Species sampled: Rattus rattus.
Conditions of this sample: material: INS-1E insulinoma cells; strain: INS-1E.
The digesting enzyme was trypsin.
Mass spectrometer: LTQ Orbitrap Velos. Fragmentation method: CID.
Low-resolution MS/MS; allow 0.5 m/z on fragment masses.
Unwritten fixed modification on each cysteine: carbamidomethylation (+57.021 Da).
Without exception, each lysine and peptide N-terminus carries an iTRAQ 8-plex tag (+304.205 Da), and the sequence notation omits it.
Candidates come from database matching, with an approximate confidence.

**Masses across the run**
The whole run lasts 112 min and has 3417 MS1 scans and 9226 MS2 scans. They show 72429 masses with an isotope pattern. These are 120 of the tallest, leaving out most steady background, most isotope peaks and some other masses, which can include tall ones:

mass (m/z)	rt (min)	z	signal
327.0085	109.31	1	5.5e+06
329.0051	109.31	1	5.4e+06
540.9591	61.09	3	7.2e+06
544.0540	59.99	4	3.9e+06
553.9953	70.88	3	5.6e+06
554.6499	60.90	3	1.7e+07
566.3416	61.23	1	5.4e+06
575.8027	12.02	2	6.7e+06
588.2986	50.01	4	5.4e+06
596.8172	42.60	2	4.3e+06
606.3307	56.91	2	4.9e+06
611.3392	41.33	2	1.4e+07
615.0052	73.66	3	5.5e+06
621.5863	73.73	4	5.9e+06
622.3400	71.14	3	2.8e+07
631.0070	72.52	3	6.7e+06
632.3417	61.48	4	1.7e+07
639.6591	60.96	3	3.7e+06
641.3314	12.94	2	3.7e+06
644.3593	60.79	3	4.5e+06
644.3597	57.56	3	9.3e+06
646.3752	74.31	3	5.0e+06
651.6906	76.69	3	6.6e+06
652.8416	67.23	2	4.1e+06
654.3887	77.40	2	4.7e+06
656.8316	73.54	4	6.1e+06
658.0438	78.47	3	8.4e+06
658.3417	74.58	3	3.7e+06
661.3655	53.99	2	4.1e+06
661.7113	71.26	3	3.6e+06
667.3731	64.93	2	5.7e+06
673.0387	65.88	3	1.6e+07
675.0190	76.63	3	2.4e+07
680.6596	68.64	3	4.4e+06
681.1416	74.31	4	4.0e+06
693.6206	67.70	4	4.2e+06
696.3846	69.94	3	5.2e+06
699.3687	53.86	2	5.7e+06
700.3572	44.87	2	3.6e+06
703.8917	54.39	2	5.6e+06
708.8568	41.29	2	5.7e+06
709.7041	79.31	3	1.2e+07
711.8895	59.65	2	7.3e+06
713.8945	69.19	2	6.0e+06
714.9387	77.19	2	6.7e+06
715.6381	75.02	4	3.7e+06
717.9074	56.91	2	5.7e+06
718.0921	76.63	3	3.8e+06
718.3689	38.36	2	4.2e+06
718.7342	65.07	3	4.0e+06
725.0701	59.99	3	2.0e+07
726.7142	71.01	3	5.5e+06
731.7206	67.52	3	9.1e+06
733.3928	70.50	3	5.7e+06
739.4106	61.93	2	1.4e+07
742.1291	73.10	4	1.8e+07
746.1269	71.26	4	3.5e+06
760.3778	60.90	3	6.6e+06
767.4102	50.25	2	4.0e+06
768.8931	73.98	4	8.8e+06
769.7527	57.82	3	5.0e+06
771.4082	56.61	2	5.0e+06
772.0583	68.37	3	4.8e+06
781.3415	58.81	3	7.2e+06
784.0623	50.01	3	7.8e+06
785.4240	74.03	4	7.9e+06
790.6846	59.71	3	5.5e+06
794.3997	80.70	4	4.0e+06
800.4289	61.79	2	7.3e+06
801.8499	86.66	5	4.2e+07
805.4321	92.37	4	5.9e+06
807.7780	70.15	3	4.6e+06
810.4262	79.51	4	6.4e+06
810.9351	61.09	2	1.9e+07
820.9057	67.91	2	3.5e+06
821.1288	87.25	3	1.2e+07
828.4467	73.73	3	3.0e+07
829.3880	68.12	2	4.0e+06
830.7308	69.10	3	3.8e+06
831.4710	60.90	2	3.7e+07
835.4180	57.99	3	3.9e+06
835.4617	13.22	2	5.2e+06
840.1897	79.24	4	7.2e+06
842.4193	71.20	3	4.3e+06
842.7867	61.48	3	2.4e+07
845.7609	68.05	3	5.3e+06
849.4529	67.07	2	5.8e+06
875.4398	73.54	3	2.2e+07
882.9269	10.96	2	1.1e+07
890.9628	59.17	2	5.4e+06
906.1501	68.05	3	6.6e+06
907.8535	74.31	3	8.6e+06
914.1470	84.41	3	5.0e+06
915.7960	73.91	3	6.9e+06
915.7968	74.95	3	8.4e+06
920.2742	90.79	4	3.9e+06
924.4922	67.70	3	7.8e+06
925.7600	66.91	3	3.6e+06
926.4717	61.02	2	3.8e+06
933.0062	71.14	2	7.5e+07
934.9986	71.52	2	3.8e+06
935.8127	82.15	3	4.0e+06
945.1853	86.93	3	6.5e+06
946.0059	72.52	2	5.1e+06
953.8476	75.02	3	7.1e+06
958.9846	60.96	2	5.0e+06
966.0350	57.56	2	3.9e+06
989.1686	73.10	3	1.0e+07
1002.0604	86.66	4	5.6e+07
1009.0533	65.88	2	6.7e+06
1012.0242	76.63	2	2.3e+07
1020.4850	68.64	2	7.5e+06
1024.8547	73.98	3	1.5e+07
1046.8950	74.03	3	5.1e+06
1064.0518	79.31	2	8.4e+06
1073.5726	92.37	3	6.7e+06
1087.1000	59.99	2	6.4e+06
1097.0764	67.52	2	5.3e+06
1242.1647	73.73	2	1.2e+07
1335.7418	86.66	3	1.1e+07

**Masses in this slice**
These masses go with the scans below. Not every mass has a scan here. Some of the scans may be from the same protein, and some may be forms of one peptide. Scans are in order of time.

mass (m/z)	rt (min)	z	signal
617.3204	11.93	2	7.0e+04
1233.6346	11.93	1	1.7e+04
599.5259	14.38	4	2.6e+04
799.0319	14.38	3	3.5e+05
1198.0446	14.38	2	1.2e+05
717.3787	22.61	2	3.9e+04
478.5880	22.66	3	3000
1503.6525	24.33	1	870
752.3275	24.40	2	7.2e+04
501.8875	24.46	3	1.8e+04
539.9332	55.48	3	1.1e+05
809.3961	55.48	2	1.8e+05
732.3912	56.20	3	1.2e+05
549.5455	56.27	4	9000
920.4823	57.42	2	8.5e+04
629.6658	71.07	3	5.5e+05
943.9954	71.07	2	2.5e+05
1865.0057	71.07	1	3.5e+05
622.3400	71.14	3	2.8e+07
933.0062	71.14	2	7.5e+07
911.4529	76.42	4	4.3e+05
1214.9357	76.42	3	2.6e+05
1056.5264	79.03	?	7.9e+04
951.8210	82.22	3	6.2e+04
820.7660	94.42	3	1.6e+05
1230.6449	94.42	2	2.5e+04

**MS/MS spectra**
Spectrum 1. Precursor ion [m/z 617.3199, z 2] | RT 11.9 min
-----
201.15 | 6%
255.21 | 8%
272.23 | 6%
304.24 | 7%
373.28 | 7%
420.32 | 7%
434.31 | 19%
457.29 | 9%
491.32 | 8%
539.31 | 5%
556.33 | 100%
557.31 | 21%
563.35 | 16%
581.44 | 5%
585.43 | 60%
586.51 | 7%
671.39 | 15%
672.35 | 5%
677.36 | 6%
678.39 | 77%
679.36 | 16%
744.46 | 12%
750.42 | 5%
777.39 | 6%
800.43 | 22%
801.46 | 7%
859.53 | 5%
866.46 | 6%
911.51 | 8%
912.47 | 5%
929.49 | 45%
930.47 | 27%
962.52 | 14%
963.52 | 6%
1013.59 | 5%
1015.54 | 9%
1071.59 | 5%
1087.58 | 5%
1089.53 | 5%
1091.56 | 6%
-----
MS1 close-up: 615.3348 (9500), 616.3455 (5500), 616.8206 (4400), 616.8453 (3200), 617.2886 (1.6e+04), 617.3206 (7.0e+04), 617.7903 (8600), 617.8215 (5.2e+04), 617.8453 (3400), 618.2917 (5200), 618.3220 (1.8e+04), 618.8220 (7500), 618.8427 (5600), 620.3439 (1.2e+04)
Interpretation: EEDVGQPR
Probability correct: 0.99
Lower-ranked matches: nothing close
From: Diphosphomevalonate decarboxylase (Mvd, Q62967, Rattus norvegicus)
Interpreted peaks: 255.21 is y2-NH3 | 272.23 is y2 | 434.31 is b1 | 457.29 is y4 | 539.31 is y5-NH3 | 556.33 is y5 | 557.31 is y5 iso1 | 563.35 is b2 | 671.39 is y6 | 672.35 is y6 iso1 | 678.39 is b3 | 679.36 is b3 iso1 | 777.39 is b4 | 800.43 is y7 | 801.46 is y7 iso1 | 962.52 is b6 | 963.52 is b6 iso1

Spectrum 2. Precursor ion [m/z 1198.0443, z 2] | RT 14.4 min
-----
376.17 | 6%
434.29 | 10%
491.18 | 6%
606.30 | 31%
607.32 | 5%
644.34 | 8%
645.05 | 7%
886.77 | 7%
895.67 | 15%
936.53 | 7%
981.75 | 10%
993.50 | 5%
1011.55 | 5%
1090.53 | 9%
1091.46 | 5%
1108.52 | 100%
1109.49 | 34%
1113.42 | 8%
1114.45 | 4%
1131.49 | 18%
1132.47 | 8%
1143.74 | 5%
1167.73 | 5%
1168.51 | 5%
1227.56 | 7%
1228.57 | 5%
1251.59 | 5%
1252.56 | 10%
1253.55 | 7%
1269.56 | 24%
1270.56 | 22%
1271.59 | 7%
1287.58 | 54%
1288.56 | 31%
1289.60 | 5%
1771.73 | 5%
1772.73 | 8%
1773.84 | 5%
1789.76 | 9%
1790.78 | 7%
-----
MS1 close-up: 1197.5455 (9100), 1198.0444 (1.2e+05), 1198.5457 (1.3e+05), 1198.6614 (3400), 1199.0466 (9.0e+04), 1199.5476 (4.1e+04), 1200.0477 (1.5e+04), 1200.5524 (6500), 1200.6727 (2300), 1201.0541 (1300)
Interpretation: EGDCGLGDSGPPGTSGRDNSR
Probability correct: 0.90
Lower-ranked matches: nothing close
From: Carboxypeptidase D (Cpd, Q9JHW1, Rattus norvegicus)
Interpreted peaks: 376.17 is y3 | 434.29 is b1 | 606.30 is b3 | 607.32 is b3 iso1 | 644.34 is y13++ | 895.67 is y18++ | 936.53 is b6 | 981.75 is y20++ | 993.50 is b7 | 1090.53 is b8-H2O | 1108.52 is b8 | 1109.49 is b8 iso1 | 1143.74 is y11 | 1252.56 is b10 | 1253.55 is b10 iso1 | 1269.56 is y13-H2O | 1287.58 is y13 | 1288.56 is y13 iso1 | 1771.73 is y18-H2O | 1772.73 is y18-NH3 | 1773.84 is y18-NH3 iso1 | 1789.76 is y18 | 1790.78 is y18 iso1

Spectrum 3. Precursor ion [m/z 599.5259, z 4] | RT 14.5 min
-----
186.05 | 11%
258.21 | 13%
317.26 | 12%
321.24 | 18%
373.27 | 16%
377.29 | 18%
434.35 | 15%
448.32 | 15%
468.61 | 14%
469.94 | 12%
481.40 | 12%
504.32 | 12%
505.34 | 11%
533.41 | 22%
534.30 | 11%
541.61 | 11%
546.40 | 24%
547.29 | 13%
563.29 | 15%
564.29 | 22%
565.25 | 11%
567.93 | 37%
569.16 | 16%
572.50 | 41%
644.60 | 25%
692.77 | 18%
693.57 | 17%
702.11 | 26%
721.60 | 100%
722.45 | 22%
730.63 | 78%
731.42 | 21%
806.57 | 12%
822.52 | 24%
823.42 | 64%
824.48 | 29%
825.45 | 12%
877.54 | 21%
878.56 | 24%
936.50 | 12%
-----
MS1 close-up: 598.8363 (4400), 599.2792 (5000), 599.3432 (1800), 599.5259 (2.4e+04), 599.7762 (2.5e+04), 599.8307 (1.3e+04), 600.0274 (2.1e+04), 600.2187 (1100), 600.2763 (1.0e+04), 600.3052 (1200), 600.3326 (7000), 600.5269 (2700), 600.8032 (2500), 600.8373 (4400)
Same neutral mass as scan 2, in a different charge state and at about the same time. The peaks in common include scan 2's b1, b6 and y13++.
Interpretation: EGDCGLGDSGPPGTSGRDNSR
Probability correct: 0.90
Lower-ranked matches: nothing close
From: Carboxypeptidase D (Cpd, Q9JHW1, Rattus norvegicus)
Interpreted peaks: 434.35 is b1 | 572.50 is y11++ | 644.60 is y13++ | 702.11 is y14++ | 721.60 is y15-H2O++ | 730.63 is y15++ | 823.42 is b5 | 824.48 is b5 iso1 | 936.50 is b6

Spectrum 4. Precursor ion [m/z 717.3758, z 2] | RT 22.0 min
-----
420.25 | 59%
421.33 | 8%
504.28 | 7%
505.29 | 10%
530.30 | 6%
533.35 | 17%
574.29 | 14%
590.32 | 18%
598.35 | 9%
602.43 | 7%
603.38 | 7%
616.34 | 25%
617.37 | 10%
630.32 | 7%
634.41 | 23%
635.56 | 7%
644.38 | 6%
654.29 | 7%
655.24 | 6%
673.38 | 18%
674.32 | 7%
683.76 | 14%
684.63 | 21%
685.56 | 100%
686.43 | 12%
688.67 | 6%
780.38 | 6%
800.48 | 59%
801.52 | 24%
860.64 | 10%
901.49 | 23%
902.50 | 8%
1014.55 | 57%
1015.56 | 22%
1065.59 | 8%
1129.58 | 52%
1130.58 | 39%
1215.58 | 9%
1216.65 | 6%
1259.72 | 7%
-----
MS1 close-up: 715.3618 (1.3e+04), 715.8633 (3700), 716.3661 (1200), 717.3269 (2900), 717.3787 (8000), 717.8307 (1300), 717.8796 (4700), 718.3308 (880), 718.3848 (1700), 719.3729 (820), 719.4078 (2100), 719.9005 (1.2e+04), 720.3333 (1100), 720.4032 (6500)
Interpretation: DLTPEQAAER
Probability correct: 0.99
Lower-ranked matches: nothing close
From: Galactose-1-phosphate uridylyltransferase (Galt, P43424, Rattus norvegicus)
Interpreted peaks: 420.25 is b1 | 421.33 is b1 iso1 | 505.29 is a2 | 533.35 is b2 | 574.29 is y5 | 616.34 is b3-H2O | 617.37 is b3-H2O iso1 | 634.41 is b3 | 635.56 is b3 iso1 | 800.48 is y7 | 801.52 is y7 iso1 | 901.49 is y8 | 902.50 is y8 iso1 | 1014.55 is y9 | 1015.56 is y9 iso1 | 1259.72 is b9

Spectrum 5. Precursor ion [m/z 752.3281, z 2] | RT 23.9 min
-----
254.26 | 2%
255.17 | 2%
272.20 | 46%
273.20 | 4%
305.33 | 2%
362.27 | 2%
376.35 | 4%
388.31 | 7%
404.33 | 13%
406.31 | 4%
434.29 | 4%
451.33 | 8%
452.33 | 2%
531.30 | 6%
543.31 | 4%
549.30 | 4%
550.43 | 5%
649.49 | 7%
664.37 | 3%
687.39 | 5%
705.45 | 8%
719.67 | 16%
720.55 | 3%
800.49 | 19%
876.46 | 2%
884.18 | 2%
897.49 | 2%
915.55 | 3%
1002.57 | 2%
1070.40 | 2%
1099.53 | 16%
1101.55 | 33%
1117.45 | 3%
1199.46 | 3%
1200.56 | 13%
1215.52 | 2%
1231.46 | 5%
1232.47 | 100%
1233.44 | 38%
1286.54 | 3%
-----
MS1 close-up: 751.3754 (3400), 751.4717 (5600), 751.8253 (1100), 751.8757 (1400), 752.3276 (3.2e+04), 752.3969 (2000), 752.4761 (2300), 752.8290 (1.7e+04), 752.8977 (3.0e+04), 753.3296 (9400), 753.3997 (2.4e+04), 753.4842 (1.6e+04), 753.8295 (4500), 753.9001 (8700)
Interpretation: ECSFCEDPR
Probability correct: 0.90
Lower-ranked matches: nothing close
From: PHD finger protein 14 (Phf14, A0A0G2K7P2, Rattus norvegicus)
Interpreted peaks: 254.26 is y2-H2O | 255.17 is y2-NH3 | 272.20 is y2 | 406.31 is a1 | 434.29 is b1 | 800.49 is a4 | 1070.40 is y8 | 1099.53 is b6-H2O | 1117.45 is b6 | 1232.47 is b7 | 1233.44 is b7 iso1

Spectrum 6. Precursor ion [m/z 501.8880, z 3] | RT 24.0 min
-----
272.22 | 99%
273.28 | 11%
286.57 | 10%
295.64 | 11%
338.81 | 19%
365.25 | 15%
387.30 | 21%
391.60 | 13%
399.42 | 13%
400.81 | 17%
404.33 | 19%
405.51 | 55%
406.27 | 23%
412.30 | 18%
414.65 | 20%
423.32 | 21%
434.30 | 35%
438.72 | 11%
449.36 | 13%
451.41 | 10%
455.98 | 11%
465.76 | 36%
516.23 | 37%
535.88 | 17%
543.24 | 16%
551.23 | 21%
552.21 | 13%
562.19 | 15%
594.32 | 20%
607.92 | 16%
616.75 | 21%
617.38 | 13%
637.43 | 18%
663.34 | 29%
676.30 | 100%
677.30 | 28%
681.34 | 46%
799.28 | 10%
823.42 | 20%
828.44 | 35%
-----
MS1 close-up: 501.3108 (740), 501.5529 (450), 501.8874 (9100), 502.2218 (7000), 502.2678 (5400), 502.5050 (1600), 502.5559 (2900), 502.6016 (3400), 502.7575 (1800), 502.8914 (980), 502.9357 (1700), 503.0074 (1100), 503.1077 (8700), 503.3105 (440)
Interpretation: ECSFCEDPR
Probability correct: 0.99
Lower-ranked matches: nothing close
From: PHD finger protein 14 (Phf14, A0A0G2K7P2, Rattus norvegicus)
Interpreted peaks: 272.22 is y2 | 338.81 is y5++ | 387.30 is y3 | 412.30 is y6++ | 414.65 is b4++ | 434.30 is b1 | 455.98 is y7++ | 516.23 is y4 | 535.88 is y8++ | 594.32 is b2 | 607.92 is b7-H2O++ | 616.75 is b7++ | 663.34 is b3-H2O | 676.30 is y5 | 677.30 is y5 iso1 | 681.34 is b3 | 823.42 is y6 | 828.44 is b4

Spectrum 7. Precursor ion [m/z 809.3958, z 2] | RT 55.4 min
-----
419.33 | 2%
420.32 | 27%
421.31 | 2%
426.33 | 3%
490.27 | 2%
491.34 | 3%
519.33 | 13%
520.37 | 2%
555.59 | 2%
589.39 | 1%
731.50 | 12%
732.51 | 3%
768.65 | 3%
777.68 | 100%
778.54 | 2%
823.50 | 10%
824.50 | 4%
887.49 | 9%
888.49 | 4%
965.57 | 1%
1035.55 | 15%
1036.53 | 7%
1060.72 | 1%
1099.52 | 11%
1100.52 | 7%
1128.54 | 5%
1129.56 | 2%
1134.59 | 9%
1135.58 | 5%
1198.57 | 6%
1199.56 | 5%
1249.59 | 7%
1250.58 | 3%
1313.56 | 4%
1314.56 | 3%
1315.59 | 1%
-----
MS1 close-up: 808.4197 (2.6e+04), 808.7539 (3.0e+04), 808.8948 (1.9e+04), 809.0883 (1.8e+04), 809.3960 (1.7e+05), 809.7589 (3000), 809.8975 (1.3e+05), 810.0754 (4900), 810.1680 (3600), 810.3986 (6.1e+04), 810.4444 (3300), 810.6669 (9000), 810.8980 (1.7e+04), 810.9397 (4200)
Interpretation: DVPDSFYPAM[Oxidation]R
Probability correct: 0.98
Lower-ranked matches: nothing close
From: DNA ligase (Lig4, A6IWS2, Rattus norvegicus)
Interpreted peaks: 420.32 is b1 | 421.31 is b1 iso1 | 490.27 is y4 | 491.34 is a2 | 519.33 is b2 | 520.37 is b2 iso1 | 731.50 is b4 | 732.51 is b4 iso1 | 887.49 is y7 | 888.49 is y7 iso1 | 965.57 is b6 | 1099.52 is y9 | 1100.52 is y9 iso1 | 1128.54 is b7 | 1129.56 is b7 iso1 | 1198.57 is y10 | 1199.56 is y10 iso1

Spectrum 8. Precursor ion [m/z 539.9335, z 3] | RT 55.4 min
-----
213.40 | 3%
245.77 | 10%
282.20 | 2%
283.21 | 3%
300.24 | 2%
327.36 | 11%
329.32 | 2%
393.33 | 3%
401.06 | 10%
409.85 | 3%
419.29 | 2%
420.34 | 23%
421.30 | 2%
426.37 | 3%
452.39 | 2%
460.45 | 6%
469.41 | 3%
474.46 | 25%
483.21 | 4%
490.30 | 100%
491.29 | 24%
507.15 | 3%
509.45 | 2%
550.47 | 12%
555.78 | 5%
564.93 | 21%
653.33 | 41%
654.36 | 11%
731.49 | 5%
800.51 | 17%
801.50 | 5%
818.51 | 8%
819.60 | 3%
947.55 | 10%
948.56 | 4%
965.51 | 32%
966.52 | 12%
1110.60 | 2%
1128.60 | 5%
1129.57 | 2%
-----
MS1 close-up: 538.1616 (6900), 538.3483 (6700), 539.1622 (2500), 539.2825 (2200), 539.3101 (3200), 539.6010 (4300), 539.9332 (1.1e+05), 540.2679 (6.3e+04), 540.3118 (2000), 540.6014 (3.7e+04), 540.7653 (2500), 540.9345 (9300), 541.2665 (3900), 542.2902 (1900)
The same neutral mass as scan 7, at another charge and at about the same time. Shared peaks include that scan's b1, b4, b6, b7 and y4.
Interpretation: DVPDSFYPAM[Oxidation]R
Probability correct: 0.99
Lower-ranked matches: nothing close
From: DNA ligase (Lig4, A6IWS2, Rattus norvegicus)
Interpreted peaks: 245.77 is y4++ | 327.36 is y5++ | 393.33 is y3 | 401.06 is y6++ or b5-H2O++ | 409.85 is b5++ | 420.34 is b1 | 421.30 is b1 iso1 | 474.46 is b6-H2O++ | 483.21 is b6++ | 490.30 is y4 | 491.29 is y4 iso1 | 550.47 is y9++ | 555.78 is b7-H2O++ | 564.93 is b7++ | 653.33 is y5 | 654.36 is y5 iso1 | 731.49 is b4 | 800.51 is y6 or b5-H2O | 818.51 is b5 | 819.60 is b5 iso1 | 947.55 is b6-H2O | 948.56 is b6-H2O iso1 | 965.51 is b6 | 966.52 is b6 iso1 | 1110.60 is b7-H2O | 1128.60 is b7 | 1129.57 is b7 iso1

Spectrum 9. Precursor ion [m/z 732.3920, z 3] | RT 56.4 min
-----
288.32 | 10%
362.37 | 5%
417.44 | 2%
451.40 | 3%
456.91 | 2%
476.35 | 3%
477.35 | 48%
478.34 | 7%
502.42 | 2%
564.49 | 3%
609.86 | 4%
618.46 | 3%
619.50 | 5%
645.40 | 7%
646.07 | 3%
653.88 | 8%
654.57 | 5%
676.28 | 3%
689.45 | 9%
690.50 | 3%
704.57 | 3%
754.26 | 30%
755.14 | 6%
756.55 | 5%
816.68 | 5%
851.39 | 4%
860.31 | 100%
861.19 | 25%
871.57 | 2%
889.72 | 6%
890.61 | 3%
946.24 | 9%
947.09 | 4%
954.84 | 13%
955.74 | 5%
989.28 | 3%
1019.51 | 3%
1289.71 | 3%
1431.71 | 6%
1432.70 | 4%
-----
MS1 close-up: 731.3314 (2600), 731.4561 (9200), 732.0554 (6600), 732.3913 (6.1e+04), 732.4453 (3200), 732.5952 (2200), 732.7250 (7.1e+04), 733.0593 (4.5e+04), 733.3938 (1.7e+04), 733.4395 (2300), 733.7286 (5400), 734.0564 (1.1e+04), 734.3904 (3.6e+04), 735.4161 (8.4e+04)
Interpretation: GDPDTVPPAERPLEELR
Probability correct: 0.99
Lower-ranked matches: nothing close
From: Reticulon-2 (Rtn2, Q6WN19, Rattus norvegicus)
Interpreted peaks: 288.32 is y2 | 362.37 is b1 | 417.44 is y3 | 456.91 is y7++ | 477.35 is b2 | 478.34 is b2 iso1 | 653.88 is y11++ | 689.45 is b4 | 690.50 is b4 iso1 | 754.26 is y13++ | 756.55 is y6 | 816.68 is b13-H2O++ | 860.31 is y15++ | 871.57 is b6-H2O | 946.24 is b15-NH3++ | 954.84 is b15++

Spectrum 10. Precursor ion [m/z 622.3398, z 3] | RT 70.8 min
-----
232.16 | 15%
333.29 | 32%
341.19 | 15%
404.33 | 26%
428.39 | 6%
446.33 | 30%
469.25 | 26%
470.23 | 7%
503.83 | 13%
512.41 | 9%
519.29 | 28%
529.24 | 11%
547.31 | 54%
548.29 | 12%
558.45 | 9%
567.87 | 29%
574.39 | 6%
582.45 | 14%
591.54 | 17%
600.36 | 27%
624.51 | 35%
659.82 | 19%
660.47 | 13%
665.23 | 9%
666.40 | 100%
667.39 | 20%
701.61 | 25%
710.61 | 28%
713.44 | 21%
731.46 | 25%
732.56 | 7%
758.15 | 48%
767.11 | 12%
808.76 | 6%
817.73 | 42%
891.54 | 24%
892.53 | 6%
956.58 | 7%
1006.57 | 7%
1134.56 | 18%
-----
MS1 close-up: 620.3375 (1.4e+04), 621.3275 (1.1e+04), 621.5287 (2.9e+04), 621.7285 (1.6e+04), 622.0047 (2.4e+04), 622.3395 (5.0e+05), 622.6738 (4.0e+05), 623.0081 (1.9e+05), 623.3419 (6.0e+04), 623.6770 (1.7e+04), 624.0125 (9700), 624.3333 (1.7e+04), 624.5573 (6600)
Interpretation: VDFPQDQLATLTGR
Probability correct: 0.99
Lower-ranked matches: nothing close
From: Malate dehydrogenase, mitochondrial (Mdh2, P04636, Rattus norvegicus)
Interpreted peaks: 232.16 is y2 | 333.29 is y3 | 404.33 is b1 | 428.39 is y4-H2O | 446.33 is y4 | 503.83 is b6++ | 519.29 is b2 | 529.24 is y5-H2O | 547.31 is y5 | 548.29 is y5 iso1 | 567.87 is b7++ | 591.54 is y11-H2O++ | 600.36 is y11++ or y6-H2O | 624.51 is b8++ | 659.82 is b9++ | 666.40 is b3 | 667.39 is b3 iso1 | 701.61 is b10-H2O++ | 710.61 is b10++ | 713.44 is y7-H2O | 731.46 is y7 | 732.56 is y7 iso1 | 758.15 is b11-H2O++ | 767.11 is b11++ | 817.73 is b12++ | 891.54 is b5 | 892.53 is b5 iso1 | 956.58 is y9-H2O | 1006.57 is b6 | 1134.56 is b7

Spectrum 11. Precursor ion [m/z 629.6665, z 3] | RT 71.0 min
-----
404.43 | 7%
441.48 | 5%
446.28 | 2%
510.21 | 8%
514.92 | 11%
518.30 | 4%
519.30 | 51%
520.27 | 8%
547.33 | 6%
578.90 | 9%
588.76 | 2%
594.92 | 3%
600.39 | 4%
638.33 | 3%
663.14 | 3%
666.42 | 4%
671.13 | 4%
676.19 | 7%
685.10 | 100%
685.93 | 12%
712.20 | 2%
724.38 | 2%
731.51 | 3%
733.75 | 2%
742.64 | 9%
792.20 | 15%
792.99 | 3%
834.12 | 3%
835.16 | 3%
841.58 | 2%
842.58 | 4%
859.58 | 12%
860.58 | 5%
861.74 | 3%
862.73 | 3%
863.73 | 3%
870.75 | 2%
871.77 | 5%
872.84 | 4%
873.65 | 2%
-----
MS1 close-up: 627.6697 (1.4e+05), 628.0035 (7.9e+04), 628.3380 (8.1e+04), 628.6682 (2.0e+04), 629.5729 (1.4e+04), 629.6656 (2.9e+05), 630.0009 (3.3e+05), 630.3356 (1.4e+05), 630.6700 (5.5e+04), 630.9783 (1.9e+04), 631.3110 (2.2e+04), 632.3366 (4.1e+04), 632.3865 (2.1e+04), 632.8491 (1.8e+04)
Relative to scan 10, the neutral mass is about 21.98 Da heavier. Recurring here: that scan's b1, b2, b3, y4, y5 and y7. Moved by the same mass, divided by the ion's charge: that scan's b6++ to 514.92, b7++ to 578.90.
Interpretation: VDFPQDQLATLTGR plus a sodium ion in place of a proton (+21.982 Da), site not determined
Probability correct: 0.90
Lower-ranked matches: nothing close
From: Malate dehydrogenase, mitochondrial (Mdh2, P04636, Rattus norvegicus)
Interpreted peaks: 404.43 is b1 | 446.28 is y4 | 514.92 is b6++ | 519.30 is b2 | 520.27 is b2 iso1 | 547.33 is y5 | 578.90 is b7++ | 600.39 is y6-H2O | 666.42 is b3 | 685.10 is y12++ | 731.51 is y7 | 742.64 is y13++ | 859.58 is y8 | 860.58 is y8 iso1

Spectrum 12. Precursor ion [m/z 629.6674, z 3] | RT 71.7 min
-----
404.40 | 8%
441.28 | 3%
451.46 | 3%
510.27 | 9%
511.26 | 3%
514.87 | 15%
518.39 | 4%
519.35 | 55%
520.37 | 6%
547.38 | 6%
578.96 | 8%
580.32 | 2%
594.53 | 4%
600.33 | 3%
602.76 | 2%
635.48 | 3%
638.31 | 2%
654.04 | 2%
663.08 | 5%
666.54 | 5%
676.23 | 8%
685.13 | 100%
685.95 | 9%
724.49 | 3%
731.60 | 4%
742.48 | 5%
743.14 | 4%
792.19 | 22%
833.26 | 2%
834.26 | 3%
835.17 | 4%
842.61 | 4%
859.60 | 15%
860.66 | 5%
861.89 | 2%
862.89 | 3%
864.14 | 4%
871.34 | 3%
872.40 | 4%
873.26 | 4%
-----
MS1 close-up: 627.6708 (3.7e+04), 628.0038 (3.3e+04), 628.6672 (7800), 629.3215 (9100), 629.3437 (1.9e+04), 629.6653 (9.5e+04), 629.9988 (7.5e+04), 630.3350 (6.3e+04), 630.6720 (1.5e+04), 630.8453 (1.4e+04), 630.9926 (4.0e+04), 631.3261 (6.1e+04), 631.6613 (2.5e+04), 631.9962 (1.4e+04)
Interpretation: VDFPQDQLATLTGR + a sodium ion in place of a proton (+21.982 Da) (site open)
Probability correct: 0.40
Lower-ranked matches: nothing close
From: Malate dehydrogenase, mitochondrial (Mdh2, P04636, Rattus norvegicus), if the peptide is right
Interpreted peaks: 404.40 is b1 | 514.87 is b6++ | 519.35 is b2 | 520.37 is b2 iso1 | 547.38 is y5 | 666.54 is b3 | 685.13 is y12++ | 731.60 is y7 | 742.48 is y13++ | 859.60 is y8 | 860.66 is y8 iso1

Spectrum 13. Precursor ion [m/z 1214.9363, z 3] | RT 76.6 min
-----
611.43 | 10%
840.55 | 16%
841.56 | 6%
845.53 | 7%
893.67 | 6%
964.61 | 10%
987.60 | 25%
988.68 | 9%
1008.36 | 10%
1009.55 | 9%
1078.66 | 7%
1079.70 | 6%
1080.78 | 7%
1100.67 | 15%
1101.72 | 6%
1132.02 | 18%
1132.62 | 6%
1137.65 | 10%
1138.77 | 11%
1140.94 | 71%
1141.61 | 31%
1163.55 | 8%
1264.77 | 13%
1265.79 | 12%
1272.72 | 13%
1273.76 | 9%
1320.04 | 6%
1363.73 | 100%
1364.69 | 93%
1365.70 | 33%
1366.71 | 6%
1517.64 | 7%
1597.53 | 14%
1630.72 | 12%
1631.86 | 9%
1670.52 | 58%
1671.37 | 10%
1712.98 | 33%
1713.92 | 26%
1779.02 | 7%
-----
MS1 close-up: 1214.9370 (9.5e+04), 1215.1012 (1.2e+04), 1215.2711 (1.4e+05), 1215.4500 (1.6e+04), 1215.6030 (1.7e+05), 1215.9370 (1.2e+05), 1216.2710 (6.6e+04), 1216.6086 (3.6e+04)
Interpretation: M[Oxidation]NTLLANGEVPGLFEGDEYATLM[Oxidation]TQCK
Probability correct: 0.90
Lower-ranked matches: nothing close
From: Cytoplasmic dynein 1 heavy chain 1 (Dync1h1, P38650, Rattus norvegicus)
Interpreted peaks: 611.43 is y2 | 840.55 is y4 | 841.56 is y4 iso1 | 893.67 is b5 | 964.61 is b6 | 987.60 is y5 | 988.68 is y5 iso1 | 1078.66 is b7 | 1079.70 is b7 iso1 | 1100.67 is y6 | 1101.72 is y6 iso1 | 1140.94 is y17++ | 1264.77 is b9 | 1265.79 is b9 iso1 | 1272.72 is y8 | 1273.76 is y8 iso1 | 1363.73 is b10 | 1364.69 is b10 iso1

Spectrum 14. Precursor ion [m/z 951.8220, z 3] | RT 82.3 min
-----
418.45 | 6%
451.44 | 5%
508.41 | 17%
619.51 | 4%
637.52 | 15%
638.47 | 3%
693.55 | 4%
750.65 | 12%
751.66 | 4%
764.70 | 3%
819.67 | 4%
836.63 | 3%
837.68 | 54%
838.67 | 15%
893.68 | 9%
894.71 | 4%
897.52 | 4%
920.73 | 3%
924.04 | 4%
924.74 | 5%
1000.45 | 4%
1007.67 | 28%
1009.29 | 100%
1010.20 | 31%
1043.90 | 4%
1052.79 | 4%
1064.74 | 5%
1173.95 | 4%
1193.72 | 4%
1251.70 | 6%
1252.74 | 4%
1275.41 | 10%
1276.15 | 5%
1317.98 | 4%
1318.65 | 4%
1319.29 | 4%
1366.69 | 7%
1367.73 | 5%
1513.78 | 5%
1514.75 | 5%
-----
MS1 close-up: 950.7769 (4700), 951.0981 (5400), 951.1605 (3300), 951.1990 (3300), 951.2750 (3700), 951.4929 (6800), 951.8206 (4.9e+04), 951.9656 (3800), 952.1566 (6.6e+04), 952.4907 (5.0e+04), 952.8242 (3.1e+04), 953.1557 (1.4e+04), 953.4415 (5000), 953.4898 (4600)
Interpretation: IFQAENPFDFM[Oxidation]ENISLEGK
Probability correct: 0.99
Lower-ranked matches: nothing close
From: ribonucleoside-diphosphate reductase (Rrm2b, D4ADQ1, Rattus norvegicus)
Interpreted peaks: 418.45 is b1 | 451.44 is y1 | 508.41 is y2 | 619.51 is y3-H2O | 637.52 is y3 | 638.47 is y3 iso1 | 693.55 is b3 | 750.65 is y4 | 751.66 is y4 iso1 | 764.70 is b4 | 819.67 is y5-H2O | 837.68 is y5 | 838.67 is y5 iso1 | 893.68 is b5 | 894.71 is b5 iso1 | 924.04 is y13++ | 1007.67 is b6 | 1009.29 is b14++ | 1052.79 is b15++ | 1064.74 is y7 | 1173.95 is b17++ | 1193.72 is y8 | 1251.70 is b8 | 1252.74 is b8 iso1 | 1366.69 is b9 | 1367.73 is b9 iso1 | 1513.78 is b10 | 1514.75 is b10 iso1

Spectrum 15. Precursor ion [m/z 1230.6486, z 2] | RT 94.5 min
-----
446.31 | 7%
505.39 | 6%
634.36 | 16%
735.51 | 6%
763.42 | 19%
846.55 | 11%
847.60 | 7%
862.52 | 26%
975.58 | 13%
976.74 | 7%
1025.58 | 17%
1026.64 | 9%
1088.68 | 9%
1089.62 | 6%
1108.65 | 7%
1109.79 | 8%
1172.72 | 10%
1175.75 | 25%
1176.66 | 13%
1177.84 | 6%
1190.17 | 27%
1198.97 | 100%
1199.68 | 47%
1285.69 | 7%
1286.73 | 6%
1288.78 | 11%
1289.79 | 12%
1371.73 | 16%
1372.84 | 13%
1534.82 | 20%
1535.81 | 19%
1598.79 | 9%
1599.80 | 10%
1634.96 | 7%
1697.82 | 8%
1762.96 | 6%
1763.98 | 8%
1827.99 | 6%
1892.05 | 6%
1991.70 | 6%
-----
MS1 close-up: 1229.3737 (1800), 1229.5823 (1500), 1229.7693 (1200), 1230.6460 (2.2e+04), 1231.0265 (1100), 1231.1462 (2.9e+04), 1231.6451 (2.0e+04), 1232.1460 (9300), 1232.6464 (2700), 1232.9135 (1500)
Interpretation: TVEEVYM[Oxidation]LSIESLAEVTAR
Probability correct: 0.99
Lower-ranked matches: nothing close
From: Family with sequence similarity 114, member A1 (Fam114a1, A0A8I5ZXD6, Rattus norvegicus)
Interpreted peaks: 446.31 is y4 | 505.39 is b2 | 634.36 is b3 | 735.51 is a4 | 763.42 is b4 | 846.55 is y8 | 847.60 is y8 iso1 | 862.52 is b5 | 975.58 is y9 | 976.74 is y9 iso1 | 1025.58 is b6 | 1026.64 is b6 iso1 | 1088.68 is y10 | 1089.62 is y10 iso1 | 1172.72 is b7 | 1175.75 is y11 | 1176.66 is y11 iso1 | 1285.69 is b8 | 1286.73 is b8 iso1 | 1288.78 is y12 | 1598.79 is y14 | 1599.80 is y14 iso1 | 1697.82 is y15

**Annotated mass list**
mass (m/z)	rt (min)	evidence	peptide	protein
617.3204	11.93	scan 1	EEDVGQPR	Mvd
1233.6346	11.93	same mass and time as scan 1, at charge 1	EEDVGQPR	Mvd
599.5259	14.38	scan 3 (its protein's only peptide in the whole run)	EGDCGLGDSGPPGTSGRDNSR	Cpd (rests on one peptide)
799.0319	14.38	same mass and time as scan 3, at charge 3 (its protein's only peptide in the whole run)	EGDCGLGDSGPPGTSGRDNSR	Cpd (rests on one peptide)
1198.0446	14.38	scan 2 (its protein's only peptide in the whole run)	EGDCGLGDSGPPGTSGRDNSR	Cpd (rests on one peptide)
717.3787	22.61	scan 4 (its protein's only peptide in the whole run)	DLTPEQAAER	Galt (rests on one peptide)
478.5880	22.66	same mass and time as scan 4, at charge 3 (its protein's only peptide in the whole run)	DLTPEQAAER	Galt (rests on one peptide)
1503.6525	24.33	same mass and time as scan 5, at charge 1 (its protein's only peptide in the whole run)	ECSFCEDPR	Phf14 (rests on one peptide)
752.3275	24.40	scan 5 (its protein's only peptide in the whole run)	ECSFCEDPR	Phf14 (rests on one peptide)
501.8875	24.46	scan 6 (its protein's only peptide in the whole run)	ECSFCEDPR	Phf14 (rests on one peptide)
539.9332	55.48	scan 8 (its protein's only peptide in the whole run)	DVPDSFYPAM[Oxidation]R	Lig4 (rests on one peptide)
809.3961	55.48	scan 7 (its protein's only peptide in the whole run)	DVPDSFYPAM[Oxidation]R	Lig4 (rests on one peptide)
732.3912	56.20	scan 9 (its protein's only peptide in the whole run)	GDPDTVPPAERPLEELR	Rtn2 (rests on one peptide)
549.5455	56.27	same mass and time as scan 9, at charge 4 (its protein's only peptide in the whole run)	GDPDTVPPAERPLEELR	Rtn2 (rests on one peptide)
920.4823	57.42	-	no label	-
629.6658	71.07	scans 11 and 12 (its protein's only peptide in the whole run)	VDFPQDQLATLTGR and a sodium ion in place of a proton (+21.982 Da), position not fixed by the fragments	Mdh2 (rests on one peptide)
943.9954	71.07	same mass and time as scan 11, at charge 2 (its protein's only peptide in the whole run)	VDFPQDQLATLTGR with a sodium ion in place of a proton (+21.982 Da) (unlocalised)	Mdh2 (rests on one peptide)
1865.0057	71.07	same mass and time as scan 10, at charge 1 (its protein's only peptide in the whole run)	VDFPQDQLATLTGR	Mdh2 (rests on one peptide)
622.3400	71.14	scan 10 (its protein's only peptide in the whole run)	VDFPQDQLATLTGR	Mdh2 (rests on one peptide)
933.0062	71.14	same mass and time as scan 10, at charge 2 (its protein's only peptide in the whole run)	VDFPQDQLATLTGR	Mdh2 (rests on one peptide)
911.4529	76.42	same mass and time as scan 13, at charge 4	M[Oxidation]NTLLANGEVPGLFEGDEYATLM[Oxidation]TQCK	Dync1h1
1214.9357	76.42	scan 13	M[Oxidation]NTLLANGEVPGLFEGDEYATLM[Oxidation]TQCK	Dync1h1
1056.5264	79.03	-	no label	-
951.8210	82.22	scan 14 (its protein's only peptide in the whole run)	IFQAENPFDFM[Oxidation]ENISLEGK	Rrm2b (rests on one peptide)
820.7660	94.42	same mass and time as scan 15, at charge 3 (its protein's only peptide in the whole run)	TVEEVYM[Oxidation]LSIESLAEVTAR	Fam114a1 (rests on one peptide)
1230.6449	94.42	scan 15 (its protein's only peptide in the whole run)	TVEEVYM[Oxidation]LSIESLAEVTAR	Fam114a1 (rests on one peptide)